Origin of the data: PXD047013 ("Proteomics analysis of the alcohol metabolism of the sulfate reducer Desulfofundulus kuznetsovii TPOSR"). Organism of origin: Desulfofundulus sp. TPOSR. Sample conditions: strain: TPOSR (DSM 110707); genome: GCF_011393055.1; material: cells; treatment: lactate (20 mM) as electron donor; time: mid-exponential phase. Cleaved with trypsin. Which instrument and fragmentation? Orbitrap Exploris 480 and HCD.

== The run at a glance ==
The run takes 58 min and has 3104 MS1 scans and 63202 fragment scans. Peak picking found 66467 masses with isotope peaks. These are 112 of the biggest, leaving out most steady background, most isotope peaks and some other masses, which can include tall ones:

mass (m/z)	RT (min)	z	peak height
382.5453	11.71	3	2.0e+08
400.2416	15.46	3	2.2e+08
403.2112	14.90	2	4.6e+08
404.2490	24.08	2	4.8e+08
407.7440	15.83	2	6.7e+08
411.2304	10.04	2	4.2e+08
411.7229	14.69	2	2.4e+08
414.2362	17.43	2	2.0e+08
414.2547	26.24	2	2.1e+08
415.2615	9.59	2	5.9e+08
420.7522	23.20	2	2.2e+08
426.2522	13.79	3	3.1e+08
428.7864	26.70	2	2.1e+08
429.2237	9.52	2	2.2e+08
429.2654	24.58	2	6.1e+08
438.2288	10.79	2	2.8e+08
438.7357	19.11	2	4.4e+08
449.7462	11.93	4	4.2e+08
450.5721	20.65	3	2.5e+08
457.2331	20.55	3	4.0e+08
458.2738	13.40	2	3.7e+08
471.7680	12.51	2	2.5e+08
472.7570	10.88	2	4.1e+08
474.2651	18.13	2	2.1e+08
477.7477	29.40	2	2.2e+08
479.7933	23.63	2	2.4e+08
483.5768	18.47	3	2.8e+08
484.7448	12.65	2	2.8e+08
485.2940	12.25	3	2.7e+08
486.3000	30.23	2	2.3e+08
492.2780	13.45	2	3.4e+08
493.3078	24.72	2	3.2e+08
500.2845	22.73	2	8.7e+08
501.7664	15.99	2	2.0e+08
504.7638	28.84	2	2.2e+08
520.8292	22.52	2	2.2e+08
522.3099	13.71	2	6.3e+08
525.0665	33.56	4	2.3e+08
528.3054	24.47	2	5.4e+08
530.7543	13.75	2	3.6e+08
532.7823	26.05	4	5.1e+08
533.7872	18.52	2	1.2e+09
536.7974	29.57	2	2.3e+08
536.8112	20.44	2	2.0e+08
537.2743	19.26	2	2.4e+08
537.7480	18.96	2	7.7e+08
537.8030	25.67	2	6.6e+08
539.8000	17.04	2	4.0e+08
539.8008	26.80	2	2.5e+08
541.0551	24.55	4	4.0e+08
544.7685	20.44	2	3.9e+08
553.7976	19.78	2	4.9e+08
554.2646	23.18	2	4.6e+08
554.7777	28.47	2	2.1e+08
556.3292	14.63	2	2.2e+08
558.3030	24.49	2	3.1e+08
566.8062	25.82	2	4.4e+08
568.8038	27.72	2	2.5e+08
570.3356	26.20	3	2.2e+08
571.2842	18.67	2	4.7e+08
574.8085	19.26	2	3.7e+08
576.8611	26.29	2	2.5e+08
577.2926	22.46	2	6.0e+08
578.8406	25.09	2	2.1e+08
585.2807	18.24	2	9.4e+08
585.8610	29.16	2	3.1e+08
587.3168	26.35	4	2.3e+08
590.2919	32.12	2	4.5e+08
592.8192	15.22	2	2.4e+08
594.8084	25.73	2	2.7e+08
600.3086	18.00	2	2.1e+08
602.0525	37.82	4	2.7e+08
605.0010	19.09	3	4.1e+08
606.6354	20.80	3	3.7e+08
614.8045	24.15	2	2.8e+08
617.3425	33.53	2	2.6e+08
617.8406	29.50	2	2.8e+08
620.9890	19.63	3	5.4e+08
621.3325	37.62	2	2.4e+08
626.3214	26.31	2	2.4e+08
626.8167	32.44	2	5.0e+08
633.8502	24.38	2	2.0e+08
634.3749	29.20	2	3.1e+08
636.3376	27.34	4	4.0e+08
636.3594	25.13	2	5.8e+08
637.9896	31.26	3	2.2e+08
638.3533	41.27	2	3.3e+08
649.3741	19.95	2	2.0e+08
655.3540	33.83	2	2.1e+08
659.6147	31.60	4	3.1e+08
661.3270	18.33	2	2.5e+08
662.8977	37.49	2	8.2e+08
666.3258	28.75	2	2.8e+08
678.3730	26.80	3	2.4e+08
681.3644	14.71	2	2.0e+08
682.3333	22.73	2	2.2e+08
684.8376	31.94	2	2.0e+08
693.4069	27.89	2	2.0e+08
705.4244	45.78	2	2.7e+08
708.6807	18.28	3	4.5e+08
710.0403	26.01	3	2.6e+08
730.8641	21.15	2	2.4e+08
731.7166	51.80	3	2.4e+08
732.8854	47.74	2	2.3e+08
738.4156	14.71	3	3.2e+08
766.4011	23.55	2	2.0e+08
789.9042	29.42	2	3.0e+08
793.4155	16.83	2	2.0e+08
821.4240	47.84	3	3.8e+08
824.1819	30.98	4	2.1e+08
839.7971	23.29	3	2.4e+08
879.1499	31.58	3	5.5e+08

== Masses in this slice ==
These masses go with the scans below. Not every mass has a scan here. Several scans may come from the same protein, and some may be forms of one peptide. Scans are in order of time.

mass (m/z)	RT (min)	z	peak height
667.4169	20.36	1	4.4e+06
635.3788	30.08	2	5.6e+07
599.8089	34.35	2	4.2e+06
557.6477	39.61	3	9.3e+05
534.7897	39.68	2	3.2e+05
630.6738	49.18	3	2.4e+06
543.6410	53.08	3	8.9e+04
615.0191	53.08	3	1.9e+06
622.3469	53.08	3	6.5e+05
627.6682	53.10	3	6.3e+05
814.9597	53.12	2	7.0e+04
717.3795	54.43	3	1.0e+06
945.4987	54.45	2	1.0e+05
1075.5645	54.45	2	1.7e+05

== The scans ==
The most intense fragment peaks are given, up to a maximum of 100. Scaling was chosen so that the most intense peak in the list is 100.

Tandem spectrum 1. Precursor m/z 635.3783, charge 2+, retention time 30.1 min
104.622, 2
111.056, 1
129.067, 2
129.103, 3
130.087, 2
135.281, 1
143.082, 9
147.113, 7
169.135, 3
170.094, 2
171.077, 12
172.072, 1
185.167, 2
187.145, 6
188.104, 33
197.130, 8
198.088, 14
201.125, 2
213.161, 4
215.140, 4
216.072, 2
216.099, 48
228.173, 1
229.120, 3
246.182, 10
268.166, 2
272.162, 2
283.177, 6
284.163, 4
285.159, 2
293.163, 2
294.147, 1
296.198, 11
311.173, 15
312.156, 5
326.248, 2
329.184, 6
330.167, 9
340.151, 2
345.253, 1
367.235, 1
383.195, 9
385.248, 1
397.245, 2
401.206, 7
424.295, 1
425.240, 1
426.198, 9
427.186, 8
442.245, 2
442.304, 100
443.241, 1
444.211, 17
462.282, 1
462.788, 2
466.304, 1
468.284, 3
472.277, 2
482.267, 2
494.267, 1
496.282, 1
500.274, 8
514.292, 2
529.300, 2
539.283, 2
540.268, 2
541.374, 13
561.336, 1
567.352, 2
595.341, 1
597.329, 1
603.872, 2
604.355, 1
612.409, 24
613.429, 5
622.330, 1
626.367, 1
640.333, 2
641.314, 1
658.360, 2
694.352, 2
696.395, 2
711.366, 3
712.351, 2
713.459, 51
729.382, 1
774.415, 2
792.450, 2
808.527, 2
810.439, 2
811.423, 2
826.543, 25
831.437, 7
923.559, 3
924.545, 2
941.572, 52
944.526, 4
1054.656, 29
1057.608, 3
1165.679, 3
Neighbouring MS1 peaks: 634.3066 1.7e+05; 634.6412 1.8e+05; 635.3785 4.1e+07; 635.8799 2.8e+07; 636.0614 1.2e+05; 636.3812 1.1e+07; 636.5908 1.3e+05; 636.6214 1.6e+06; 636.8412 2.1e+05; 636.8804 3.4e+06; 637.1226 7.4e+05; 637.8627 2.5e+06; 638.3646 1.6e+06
Sequence: NTLDLTAVPVVK
Assignment confidence: 0.99
Fragment ions: 129.10 is y_1-H2O+, 130.09 is y_1-NH3+, 147.11 is y_1+, 169.14 is int VP-CO, 187.15 is int TL-CO, 188.10 is a_2+, 197.13 is int VP, 198.09 is b_2-H2O+, 201.13 is int LD-CO, 215.14 is int TL, 216.10 is b_2+, 228.17 is y_2-H2O+, 229.12 is int LD, 246.18 is y_2+, 268.17 is int AVP, 272.16 is int TAV, 296.20 is int VPV, 311.17 is b_3-H2O+, 312.16 is b_3-NH3+, 329.18 is b_3+, 330.17 is int TLD, 345.25 is y_3+, 367.24 is int AVPV, 385.25 is int LTAV, 401.21 is int DLTA, 424.30 is y_4-H2O+, 426.20 is b_4-H2O+, 427.19 is b_4-NH3+, 442.30 is y_4+, 444.21 is b_4+, 462.28 is y_9-H2O++, 539.28 is b_5-H2O+, 540.27 is b_5-NH3+, 541.37 is y_5+, 612.41 is y_6+, 626.37 is p-H2O++, 640.33 is b_6-H2O+, 641.31 is b_6-NH3+, 711.37 is b_7-H2O+, 712.35 is b_7-NH3+, 713.46 is y_7+, 729.38 is b_7+, 808.53 is y_8-H2O+, 810.44 is b_8-H2O+, 811.42 is b_8-NH3+, 826.54 is y_8+, 923.56 is y_9-H2O+, 924.55 is y_9-NH3+, 941.57 is y_9+, 1054.66 is y_10+
Another precursor seems to contribute: LVLLGSEAAAVAR, 2+, precursor 635.38. Ions: 213.16 is b_2+, 326.25 is b_3+, 774.42 is y_8+, 831.44 is y_9+, 944.53 is y_10+, 1057.61 is y_11+

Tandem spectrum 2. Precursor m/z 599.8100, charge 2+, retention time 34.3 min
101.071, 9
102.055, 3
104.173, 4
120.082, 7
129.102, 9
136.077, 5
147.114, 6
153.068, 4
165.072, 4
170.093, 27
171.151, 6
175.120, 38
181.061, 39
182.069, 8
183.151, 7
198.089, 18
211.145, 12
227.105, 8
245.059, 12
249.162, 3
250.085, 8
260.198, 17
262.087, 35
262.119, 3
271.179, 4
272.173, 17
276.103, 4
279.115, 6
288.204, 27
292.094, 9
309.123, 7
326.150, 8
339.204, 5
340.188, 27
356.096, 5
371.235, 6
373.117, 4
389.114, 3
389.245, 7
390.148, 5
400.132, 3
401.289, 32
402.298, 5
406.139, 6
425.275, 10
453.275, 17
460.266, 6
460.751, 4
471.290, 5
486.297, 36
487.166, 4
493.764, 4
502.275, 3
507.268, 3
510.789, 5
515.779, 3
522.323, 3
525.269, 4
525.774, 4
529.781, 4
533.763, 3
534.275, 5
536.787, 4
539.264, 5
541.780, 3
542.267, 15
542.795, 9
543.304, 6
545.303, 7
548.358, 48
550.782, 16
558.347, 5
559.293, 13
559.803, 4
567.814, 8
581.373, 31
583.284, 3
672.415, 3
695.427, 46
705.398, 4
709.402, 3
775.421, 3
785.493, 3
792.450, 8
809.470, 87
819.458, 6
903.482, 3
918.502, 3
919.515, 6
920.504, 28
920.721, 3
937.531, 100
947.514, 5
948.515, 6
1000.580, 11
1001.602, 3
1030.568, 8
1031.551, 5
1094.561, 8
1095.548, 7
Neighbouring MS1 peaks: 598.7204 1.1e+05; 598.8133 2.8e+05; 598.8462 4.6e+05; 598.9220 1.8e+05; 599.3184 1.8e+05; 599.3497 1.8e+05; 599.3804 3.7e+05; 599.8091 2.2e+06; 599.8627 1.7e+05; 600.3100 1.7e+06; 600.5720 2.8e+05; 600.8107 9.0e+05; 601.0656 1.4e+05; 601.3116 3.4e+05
Sequence: NM[Oxidation]QNFFLLR
Assignment confidence: 0.99
Fragment ions: 101.07 is Q immonium, 120.08 is F immonium, 175.12 is y_1+, 198.09 is b_2-CH4SO+, 245.06 is b_2-NH3+, 262.09 is b_2+, 262.12 is int NF, 271.18 is y_2-NH3+, 276.10 is int M[Oxidation]Q, 288.20 is y_2+, 326.15 is b_3-CH4SO+, 373.12 is b_3-NH3+, 390.15 is b_3+, 401.29 is y_3+, 460.75 is y_7-NH3++, 487.17 is b_4-NH3+, 534.28 is y_8-NH3++, 548.36 is y_4+, 695.43 is y_5+, 792.45 is y_6-NH3+, 809.47 is y_6+, 920.50 is y_7-NH3+, 937.53 is y_7+

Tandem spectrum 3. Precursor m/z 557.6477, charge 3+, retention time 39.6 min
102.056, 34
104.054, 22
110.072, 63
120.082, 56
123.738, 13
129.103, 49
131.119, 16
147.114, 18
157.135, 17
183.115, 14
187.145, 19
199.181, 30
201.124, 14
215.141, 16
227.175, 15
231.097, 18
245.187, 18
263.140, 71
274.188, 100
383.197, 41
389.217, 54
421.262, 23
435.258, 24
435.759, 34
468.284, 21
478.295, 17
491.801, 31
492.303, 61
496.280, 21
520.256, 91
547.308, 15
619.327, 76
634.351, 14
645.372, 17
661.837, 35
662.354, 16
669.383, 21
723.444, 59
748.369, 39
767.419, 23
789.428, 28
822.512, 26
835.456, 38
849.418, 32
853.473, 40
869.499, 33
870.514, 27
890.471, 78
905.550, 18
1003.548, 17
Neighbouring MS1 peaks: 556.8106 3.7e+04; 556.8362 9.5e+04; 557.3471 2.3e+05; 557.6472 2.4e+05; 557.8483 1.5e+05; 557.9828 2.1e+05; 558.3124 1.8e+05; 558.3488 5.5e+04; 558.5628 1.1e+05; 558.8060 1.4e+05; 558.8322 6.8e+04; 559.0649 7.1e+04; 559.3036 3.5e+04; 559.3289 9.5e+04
Sequence: [Glu->pyro-Glu]-ELTGLKVVTEVMDVR
Assignment confidence: 0.30
Also possible: none of these (0.70)
Fragment ions: 102.06 is E immonium, 104.05 is M immonium, 274.19 is y_2+, 383.20 is b_4+, 389.22 is y_3+, 468.28 is a_5+, 496.28 is b_5+, 520.26 is y_4+, 619.33 is y_5+, 723.44 is b_7+, 748.37 is y_6+, 822.51 is b_8+, 849.42 is y_7+, 905.55 is b_9-H2O+

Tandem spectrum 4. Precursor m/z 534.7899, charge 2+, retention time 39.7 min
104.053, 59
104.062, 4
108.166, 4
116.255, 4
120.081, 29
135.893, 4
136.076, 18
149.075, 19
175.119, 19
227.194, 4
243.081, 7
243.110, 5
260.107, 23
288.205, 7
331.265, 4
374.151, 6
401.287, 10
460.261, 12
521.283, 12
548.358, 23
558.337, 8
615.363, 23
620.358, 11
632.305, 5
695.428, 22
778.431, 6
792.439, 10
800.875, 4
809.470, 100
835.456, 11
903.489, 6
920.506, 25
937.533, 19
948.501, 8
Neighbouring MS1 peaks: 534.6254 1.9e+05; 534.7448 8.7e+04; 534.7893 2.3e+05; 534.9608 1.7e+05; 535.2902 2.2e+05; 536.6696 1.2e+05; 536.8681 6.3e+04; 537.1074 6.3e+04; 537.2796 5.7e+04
Compared with scan 2, the neutral mass is about 130.04 Da lighter. The peaks in common include scan 2's y_1+, y_2+, y_3+, y_4+, y_5+, y_6+ and y_7+. Moved by the same mass: that scan's b_3+ to 260.11 (b_2+ here).
Sequence: MQNFFLLR
Assignment confidence: 0.99
Fragment ions: 104.05 is M immonium, 120.08 is F immonium, 175.12 is y_1+, 243.08 is b_2-NH3+, 243.11 is int QN, 260.11 is b_2+, 288.21 is y_2+, 374.15 is b_3+, 401.29 is y_3+, 548.36 is y_4+, 695.43 is y_5+, 792.44 is y_6-NH3+, 809.47 is y_6+, 920.51 is y_7-NH3+, 937.53 is y_7+

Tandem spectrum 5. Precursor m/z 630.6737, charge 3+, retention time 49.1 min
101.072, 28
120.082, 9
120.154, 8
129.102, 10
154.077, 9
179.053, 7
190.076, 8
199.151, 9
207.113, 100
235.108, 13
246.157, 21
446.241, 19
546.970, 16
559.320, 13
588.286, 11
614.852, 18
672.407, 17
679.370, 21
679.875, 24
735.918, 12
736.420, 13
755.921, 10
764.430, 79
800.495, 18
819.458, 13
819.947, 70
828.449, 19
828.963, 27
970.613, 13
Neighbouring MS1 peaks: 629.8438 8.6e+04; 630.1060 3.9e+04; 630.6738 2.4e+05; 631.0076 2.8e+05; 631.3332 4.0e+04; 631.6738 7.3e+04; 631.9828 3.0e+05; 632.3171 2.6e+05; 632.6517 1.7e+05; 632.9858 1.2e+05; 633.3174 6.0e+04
Sequence: SFQGLEEEGLKLLAEAR
Assignment confidence: 0.99
Fragment ions: 101.07 is Q immonium, 120.08 is F immonium, 207.11 is a_2+, 235.11 is b_2+, 246.16 is y_2+, 446.24 is y_4+, 559.32 is y_5+, 614.85 is y_11++, 672.41 is y_6+, 679.37 is y_12++, 679.88 is y_12++ 13C, 735.92 is y_13++, 736.42 is y_13++ 13C, 755.92 is y_14-NH3++, 764.43 is y_14++, 800.50 is y_7+, 819.46 is y_15-H2O++, 819.95 is y_15-NH3++, 828.45 is y_15++, 970.61 is y_9+

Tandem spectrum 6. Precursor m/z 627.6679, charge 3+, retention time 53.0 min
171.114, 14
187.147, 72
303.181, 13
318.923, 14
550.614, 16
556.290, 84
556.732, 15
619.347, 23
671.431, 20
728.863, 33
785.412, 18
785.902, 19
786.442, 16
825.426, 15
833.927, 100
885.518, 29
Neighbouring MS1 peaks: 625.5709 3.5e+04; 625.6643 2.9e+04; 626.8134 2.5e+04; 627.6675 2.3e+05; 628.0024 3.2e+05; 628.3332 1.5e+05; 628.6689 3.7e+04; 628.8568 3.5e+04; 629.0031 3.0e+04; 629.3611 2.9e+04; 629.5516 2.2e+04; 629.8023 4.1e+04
Sequence: TLPLVAEYADILQIGAR with a calcium ion in place of two protons (+37.947 Da); the site is not settled
Assignment confidence: 0.40
Also possible: none of these (0.60)
Fragment ions: 171.11 is int VA, 187.15 is a_2+, 303.18 is y_3+, 556.29 is y_15+++, 728.86 is y_13++, 785.41 is y_14++, 825.43 is y_15-NH3++, 833.93 is y_15++, 885.52 is y_8+

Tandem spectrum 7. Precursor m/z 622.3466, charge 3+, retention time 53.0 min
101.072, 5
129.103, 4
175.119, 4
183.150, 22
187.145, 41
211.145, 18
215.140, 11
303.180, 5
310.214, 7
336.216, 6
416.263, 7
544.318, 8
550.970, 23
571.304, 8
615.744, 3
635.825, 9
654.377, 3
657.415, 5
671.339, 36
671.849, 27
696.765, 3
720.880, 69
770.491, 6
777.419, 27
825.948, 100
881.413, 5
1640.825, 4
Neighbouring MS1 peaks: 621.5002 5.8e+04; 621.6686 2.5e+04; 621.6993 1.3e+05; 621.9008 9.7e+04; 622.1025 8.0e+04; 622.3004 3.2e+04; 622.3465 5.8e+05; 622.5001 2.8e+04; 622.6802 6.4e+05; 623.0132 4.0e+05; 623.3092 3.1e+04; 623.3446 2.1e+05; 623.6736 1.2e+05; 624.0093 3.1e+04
Sequence: TLPLVAEYADILQIGAR plus a sodium ion in place of a proton (+21.982 Da), site not determined
Assignment confidence: 0.90
Fragment ions: 101.07 is Q immonium, 175.12 is y_1+, 183.15 is int LP-CO, 187.15 is a_2+, 211.15 is int LP, 215.14 is b_2+, 303.18 is y_3+, 310.21 is int PLV, 416.26 is y_4+, 544.32 is y_5+, 550.97 is y_15+++, 571.30 is y_10++, 635.83 is y_11++, 657.42 is y_6+, 671.34 is y_12++, 720.88 is y_13++, 770.49 is y_7+, 777.42 is y_14++, 825.95 is y_15++

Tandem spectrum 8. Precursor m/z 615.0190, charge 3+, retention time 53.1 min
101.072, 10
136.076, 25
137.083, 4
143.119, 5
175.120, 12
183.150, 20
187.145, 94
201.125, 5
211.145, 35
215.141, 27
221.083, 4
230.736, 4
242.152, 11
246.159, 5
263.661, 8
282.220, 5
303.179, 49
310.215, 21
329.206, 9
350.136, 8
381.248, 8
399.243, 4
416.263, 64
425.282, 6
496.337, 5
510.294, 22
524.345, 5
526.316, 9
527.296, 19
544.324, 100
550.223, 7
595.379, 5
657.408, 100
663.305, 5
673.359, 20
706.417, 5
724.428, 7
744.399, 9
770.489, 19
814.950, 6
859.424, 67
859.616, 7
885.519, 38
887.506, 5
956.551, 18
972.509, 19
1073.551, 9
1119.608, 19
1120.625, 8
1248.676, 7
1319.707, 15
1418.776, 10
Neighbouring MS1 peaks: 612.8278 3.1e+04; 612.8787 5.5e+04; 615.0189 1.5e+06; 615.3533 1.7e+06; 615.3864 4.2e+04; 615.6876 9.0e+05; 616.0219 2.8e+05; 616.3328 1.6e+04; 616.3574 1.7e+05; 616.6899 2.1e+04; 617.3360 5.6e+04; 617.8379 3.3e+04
Compared with scan 7, this peptide measures about 21.98 Da lighter. Shared peaks include that scan's b_2+, y_1+, y_3+, y_4+, y_5+, y_6+ and y_7+. Moved by the same mass, divided by the ion's charge: that scan's y_15++ to 814.95.
Sequence: TLPLVAEYADILQIGAR
Assignment confidence: 0.99
Fragment ions: 101.07 is Q immonium, 136.08 is Y immonium, 175.12 is y_1+, 183.15 is int LP-CO, 187.15 is a_2+, 211.15 is int LP, 215.14 is b_2+, 242.15 is int LQ, 246.16 is y_2+, 303.18 is y_3+, 310.22 is int PLV, 329.21 is y_6++, 350.14 is int YAD, 399.24 is y_4-NH3+, 416.26 is y_4+, 425.28 is b_4+, 510.29 is int PLVAE, 524.35 is b_5+, 527.30 is y_5-NH3+, 544.32 is y_5+, 595.38 is b_6+, 657.41 is y_6+, 673.36 is int PLVAEY, 706.42 is b_7-H2O+, 724.43 is b_7+, 770.49 is y_7+, 814.95 is y_15++, 885.52 is y_8+, 887.51 is b_8+, 956.55 is y_9+, 1073.55 is b_10+, 1119.61 is y_10+, 1248.68 is y_11+, 1319.71 is y_12+, 1418.78 is y_13+

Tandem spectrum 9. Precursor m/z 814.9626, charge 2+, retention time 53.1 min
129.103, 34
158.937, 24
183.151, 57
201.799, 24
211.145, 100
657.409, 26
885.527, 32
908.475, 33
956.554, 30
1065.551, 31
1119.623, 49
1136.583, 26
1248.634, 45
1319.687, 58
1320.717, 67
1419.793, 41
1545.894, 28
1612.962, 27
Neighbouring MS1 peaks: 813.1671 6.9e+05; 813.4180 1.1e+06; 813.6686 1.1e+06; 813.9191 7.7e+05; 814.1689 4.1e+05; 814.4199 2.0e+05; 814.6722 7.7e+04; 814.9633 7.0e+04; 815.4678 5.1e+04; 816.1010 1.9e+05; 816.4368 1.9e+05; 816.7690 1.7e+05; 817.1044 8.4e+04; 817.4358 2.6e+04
Relative to scan 8, the neutral mass is about 214.12 Da lighter. Recurring here: that scan's y_6+, y_8+, y_9+, y_10+ and y_12+.
Sequence: PLVAEYADILQIGAR
Assignment confidence: 0.90
Fragment ions: 183.15 is a_2+, 211.15 is b_2+, 657.41 is y_6+, 885.53 is y_8+, 956.55 is y_9+, 1119.62 is y_10+, 1248.63 is y_11+, 1319.69 is y_12+

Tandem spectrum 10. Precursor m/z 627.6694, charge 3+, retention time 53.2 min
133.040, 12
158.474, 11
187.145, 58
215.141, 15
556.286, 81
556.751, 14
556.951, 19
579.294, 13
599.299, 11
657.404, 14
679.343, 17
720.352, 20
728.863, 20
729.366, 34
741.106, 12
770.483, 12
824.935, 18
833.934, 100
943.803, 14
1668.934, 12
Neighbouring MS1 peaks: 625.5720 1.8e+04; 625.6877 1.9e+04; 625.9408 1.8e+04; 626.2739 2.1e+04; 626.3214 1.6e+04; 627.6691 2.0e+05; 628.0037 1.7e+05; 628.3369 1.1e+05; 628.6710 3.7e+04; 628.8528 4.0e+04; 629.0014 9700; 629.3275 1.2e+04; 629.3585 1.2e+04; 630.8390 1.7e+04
Sequence: TLPLVAEYADILQIGAR with a potassium ion in place of a proton (+37.956 Da) (unlocalised)
Assignment confidence: 0.40
Also possible: none of these (0.60)
Fragment ions: 187.15 is a_2+, 215.14 is b_2+, 579.29 is y_10++, 657.40 is y_6+, 679.34 is y_12++, 720.35 is y_13-NH3++, 728.86 is y_13++, 729.37 is y_13++ 13C, 770.48 is y_7+, 824.94 is y_15-H2O++, 833.93 is y_15++

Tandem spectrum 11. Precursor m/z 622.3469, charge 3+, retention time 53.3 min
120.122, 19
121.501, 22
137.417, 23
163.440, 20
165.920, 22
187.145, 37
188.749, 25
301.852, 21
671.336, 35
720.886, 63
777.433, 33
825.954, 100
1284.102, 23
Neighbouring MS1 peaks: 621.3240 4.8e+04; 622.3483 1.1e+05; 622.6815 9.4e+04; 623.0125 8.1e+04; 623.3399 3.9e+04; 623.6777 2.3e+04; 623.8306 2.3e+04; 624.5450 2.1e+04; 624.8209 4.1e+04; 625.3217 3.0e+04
Sequence: unknown

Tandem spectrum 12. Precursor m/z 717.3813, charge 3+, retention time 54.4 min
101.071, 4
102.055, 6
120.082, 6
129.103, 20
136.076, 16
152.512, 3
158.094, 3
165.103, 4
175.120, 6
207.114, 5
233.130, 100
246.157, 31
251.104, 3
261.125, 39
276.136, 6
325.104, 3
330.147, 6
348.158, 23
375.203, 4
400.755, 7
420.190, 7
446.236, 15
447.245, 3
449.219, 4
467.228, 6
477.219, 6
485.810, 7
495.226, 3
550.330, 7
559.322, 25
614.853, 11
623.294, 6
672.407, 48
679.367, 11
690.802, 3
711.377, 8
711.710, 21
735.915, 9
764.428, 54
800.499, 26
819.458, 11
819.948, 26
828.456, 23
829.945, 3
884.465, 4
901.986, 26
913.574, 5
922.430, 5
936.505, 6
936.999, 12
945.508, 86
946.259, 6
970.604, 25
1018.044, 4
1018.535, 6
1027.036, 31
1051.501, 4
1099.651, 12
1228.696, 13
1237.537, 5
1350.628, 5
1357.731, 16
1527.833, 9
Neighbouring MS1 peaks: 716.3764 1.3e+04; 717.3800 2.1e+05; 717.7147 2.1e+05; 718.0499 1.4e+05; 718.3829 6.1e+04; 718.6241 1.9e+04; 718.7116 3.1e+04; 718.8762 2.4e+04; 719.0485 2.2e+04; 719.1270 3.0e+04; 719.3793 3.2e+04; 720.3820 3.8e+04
Relative to scan 5, this peptide measures about 260.12 Da heavier. Shared peaks include that scan's y_6+, y_7+, y_9+, y_11++, y_12++, y_13++, y_14++ and y_15++. Shifted by that mass: scan 5's b_2+ to 495.23 (b_4+ here).
Sequence: PYSFQGLEEEGLKLLAEAR
Assignment confidence: 0.99
Fragment ions: 101.07 is Q immonium, 102.06 is E immonium, 120.08 is F immonium, 136.08 is Y immonium, 158.09 is y_1-NH3+, 175.12 is y_1+, 233.13 is a_2+, 246.16 is y_2+, 251.10 is int YS, 261.13 is b_2+, 276.14 is int FQ, 330.15 is b_3-H2O+, 348.16 is b_3+, 375.20 is y_3+, 400.76 is y_7++, 420.19 is int SFQG, 446.24 is y_4+, 467.23 is a_4+, 477.22 is b_4-H2O+, 485.81 is y_9++, 495.23 is b_4+, 550.33 is y_10++, 559.32 is y_5+, 614.85 is y_11++, 623.29 is b_5+, 672.41 is y_6+, 679.37 is y_12++, 711.38 is p-H2O+++, 711.71 is p-NH3+++, 735.92 is y_13++, 764.43 is y_14++, 800.50 is y_7+, 819.46 is y_15-H2O++, 819.95 is y_15-NH3++, 828.46 is y_15++, 901.99 is y_16++, 913.57 is y_8+, 922.43 is b_8+, 936.51 is y_17-H2O++, 937.00 is y_17-NH3++, 945.51 is y_17++, 970.60 is y_9+, 1018.04 is y_18-H2O++, 1018.54 is y_18-NH3++, 1027.04 is y_18++, 1099.65 is y_10+, 1228.70 is y_11+, 1237.54 is b_11+, 1350.63 is b_12+, 1357.73 is y_12+, 1527.83 is y_14+

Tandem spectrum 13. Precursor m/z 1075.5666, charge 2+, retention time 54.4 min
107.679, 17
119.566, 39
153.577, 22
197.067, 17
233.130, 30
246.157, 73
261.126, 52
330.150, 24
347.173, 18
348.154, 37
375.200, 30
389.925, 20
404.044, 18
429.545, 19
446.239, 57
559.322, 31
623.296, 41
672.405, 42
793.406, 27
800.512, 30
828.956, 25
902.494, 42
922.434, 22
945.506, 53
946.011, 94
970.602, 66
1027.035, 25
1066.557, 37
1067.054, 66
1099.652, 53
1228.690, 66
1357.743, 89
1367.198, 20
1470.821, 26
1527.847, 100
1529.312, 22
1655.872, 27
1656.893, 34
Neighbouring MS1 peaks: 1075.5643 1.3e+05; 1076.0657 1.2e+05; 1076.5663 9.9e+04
The same neutral mass as scan 12, in a different charge state and at about the same time. The peaks in common include that scan's y_7+, y_9+, y_10+, y_11+, y_12+, y_14+, y_17++ and y_18++.
Sequence: PYSFQGLEEEGLKLLAEAR
Assignment confidence: 0.99
Fragment ions: 233.13 is a_2+, 246.16 is y_2+, 261.13 is b_2+, 330.15 is b_3-H2O+, 348.15 is b_3+, 375.20 is y_3+, 446.24 is y_4+, 559.32 is y_5+, 672.41 is y_6+, 800.51 is y_7+, 922.43 is b_8+, 945.51 is y_17++, 946.01 is y_17++ 13C, 970.60 is y_9+, 1027.04 is y_18++, 1066.56 is p-H2O++, 1067.05 is p-NH3++, 1099.65 is y_10+, 1228.69 is y_11+, 1357.74 is y_12+, 1470.82 is y_13+, 1527.85 is y_14+

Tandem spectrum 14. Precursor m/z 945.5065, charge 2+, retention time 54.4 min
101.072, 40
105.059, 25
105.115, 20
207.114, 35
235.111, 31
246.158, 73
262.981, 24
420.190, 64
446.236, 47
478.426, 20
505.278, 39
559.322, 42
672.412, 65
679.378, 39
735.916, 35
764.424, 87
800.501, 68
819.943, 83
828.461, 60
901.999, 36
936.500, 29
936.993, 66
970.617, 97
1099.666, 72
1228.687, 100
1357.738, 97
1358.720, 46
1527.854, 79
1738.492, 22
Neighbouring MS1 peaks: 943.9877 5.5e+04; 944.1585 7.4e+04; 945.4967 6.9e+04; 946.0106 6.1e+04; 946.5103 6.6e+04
Same neutral mass as scan 5, at another charge, but 5 min later. The peaks in common include that scan's y_5+, y_6+, y_7+, y_9+, y_12++, y_13++, y_14++ and y_15++.
Sequence: SFQGLEEEGLKLLAEAR
Assignment confidence: 0.99
Fragment ions: 101.07 is Q immonium, 207.11 is a_2+, 235.11 is b_2+, 246.16 is y_2+, 420.19 is b_4+, 446.24 is y_4+, 559.32 is y_5+, 672.41 is y_6+, 679.38 is y_12++, 735.92 is y_13++, 764.42 is y_14++, 800.50 is y_7+, 819.94 is y_15-NH3++, 828.46 is y_15++, 902.00 is y_16++, 936.50 is p-H2O++, 936.99 is p-NH3++, 970.62 is y_9+, 1099.67 is y_10+, 1228.69 is y_11+, 1357.74 is y_12+, 1527.85 is y_14+

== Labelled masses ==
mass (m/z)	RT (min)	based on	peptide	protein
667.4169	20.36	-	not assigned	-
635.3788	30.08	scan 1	NTLDLTAVPVVK	3-deoxy-D-arabinoheptulosonate-7-phosphate synthase (A0A1M6HH23)
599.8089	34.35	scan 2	NM[Oxidation]QNFFLLR	3-deoxy-D-arabinoheptulosonate-7-phosphate synthase (A0A1M6HH23)
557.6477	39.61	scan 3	[Glu->pyro-Glu]-ELTGLKVVTEVMDVR (only a guess)	3-deoxy-D-arabinoheptulosonate-7-phosphate synthase (A0A1M6HH23), if the peptide is right
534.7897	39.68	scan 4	MQNFFLLR	3-deoxy-D-arabinoheptulosonate-7-phosphate synthase (A0A1M6HH23)
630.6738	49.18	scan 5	SFQGLEEEGLKLLAEAR	3-deoxy-D-arabinoheptulosonate-7-phosphate synthase (A0A1M6HH23)
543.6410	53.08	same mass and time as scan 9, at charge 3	PLVAEYADILQIGAR	3-deoxy-D-arabinoheptulosonate-7-phosphate synthase (A0A1M6HH23)
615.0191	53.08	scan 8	TLPLVAEYADILQIGAR	3-deoxy-D-arabinoheptulosonate-7-phosphate synthase (A0A1M6HH23)
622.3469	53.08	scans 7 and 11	TLPLVAEYADILQIGAR with a sodium ion in place of a proton (+21.982 Da); the site is not settled	3-deoxy-D-arabinoheptulosonate-7-phosphate synthase (A0A1M6HH23)
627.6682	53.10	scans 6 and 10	TLPLVAEYADILQIGAR and a potassium ion in place of a proton (+37.956 Da), position not fixed by the fragments (only a guess)	3-deoxy-D-arabinoheptulosonate-7-phosphate synthase (A0A1M6HH23), if the peptide is right
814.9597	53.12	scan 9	PLVAEYADILQIGAR	3-deoxy-D-arabinoheptulosonate-7-phosphate synthase (A0A1M6HH23)
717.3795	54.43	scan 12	PYSFQGLEEEGLKLLAEAR	3-deoxy-D-arabinoheptulosonate-7-phosphate synthase (A0A1M6HH23)
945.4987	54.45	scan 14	SFQGLEEEGLKLLAEAR	3-deoxy-D-arabinoheptulosonate-7-phosphate synthase (A0A1M6HH23)
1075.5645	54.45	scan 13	PYSFQGLEEEGLKLLAEAR	3-deoxy-D-arabinoheptulosonate-7-phosphate synthase (A0A1M6HH23)

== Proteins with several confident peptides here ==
- Scans 1, 2, 4, 5, 7, 8, 9, 12, 13 and 14: 7 peptides of 3-deoxy-D-arabinoheptulosonate-7-phosphate synthase (SAMN02745219_02016, A0A1M6HH23, Desulfofundulus thermosubterraneus). These scans cover residues 136-154, 170-195 and 248-259 of its 344 residues. Scans 3, 6 and 10 may belong here too.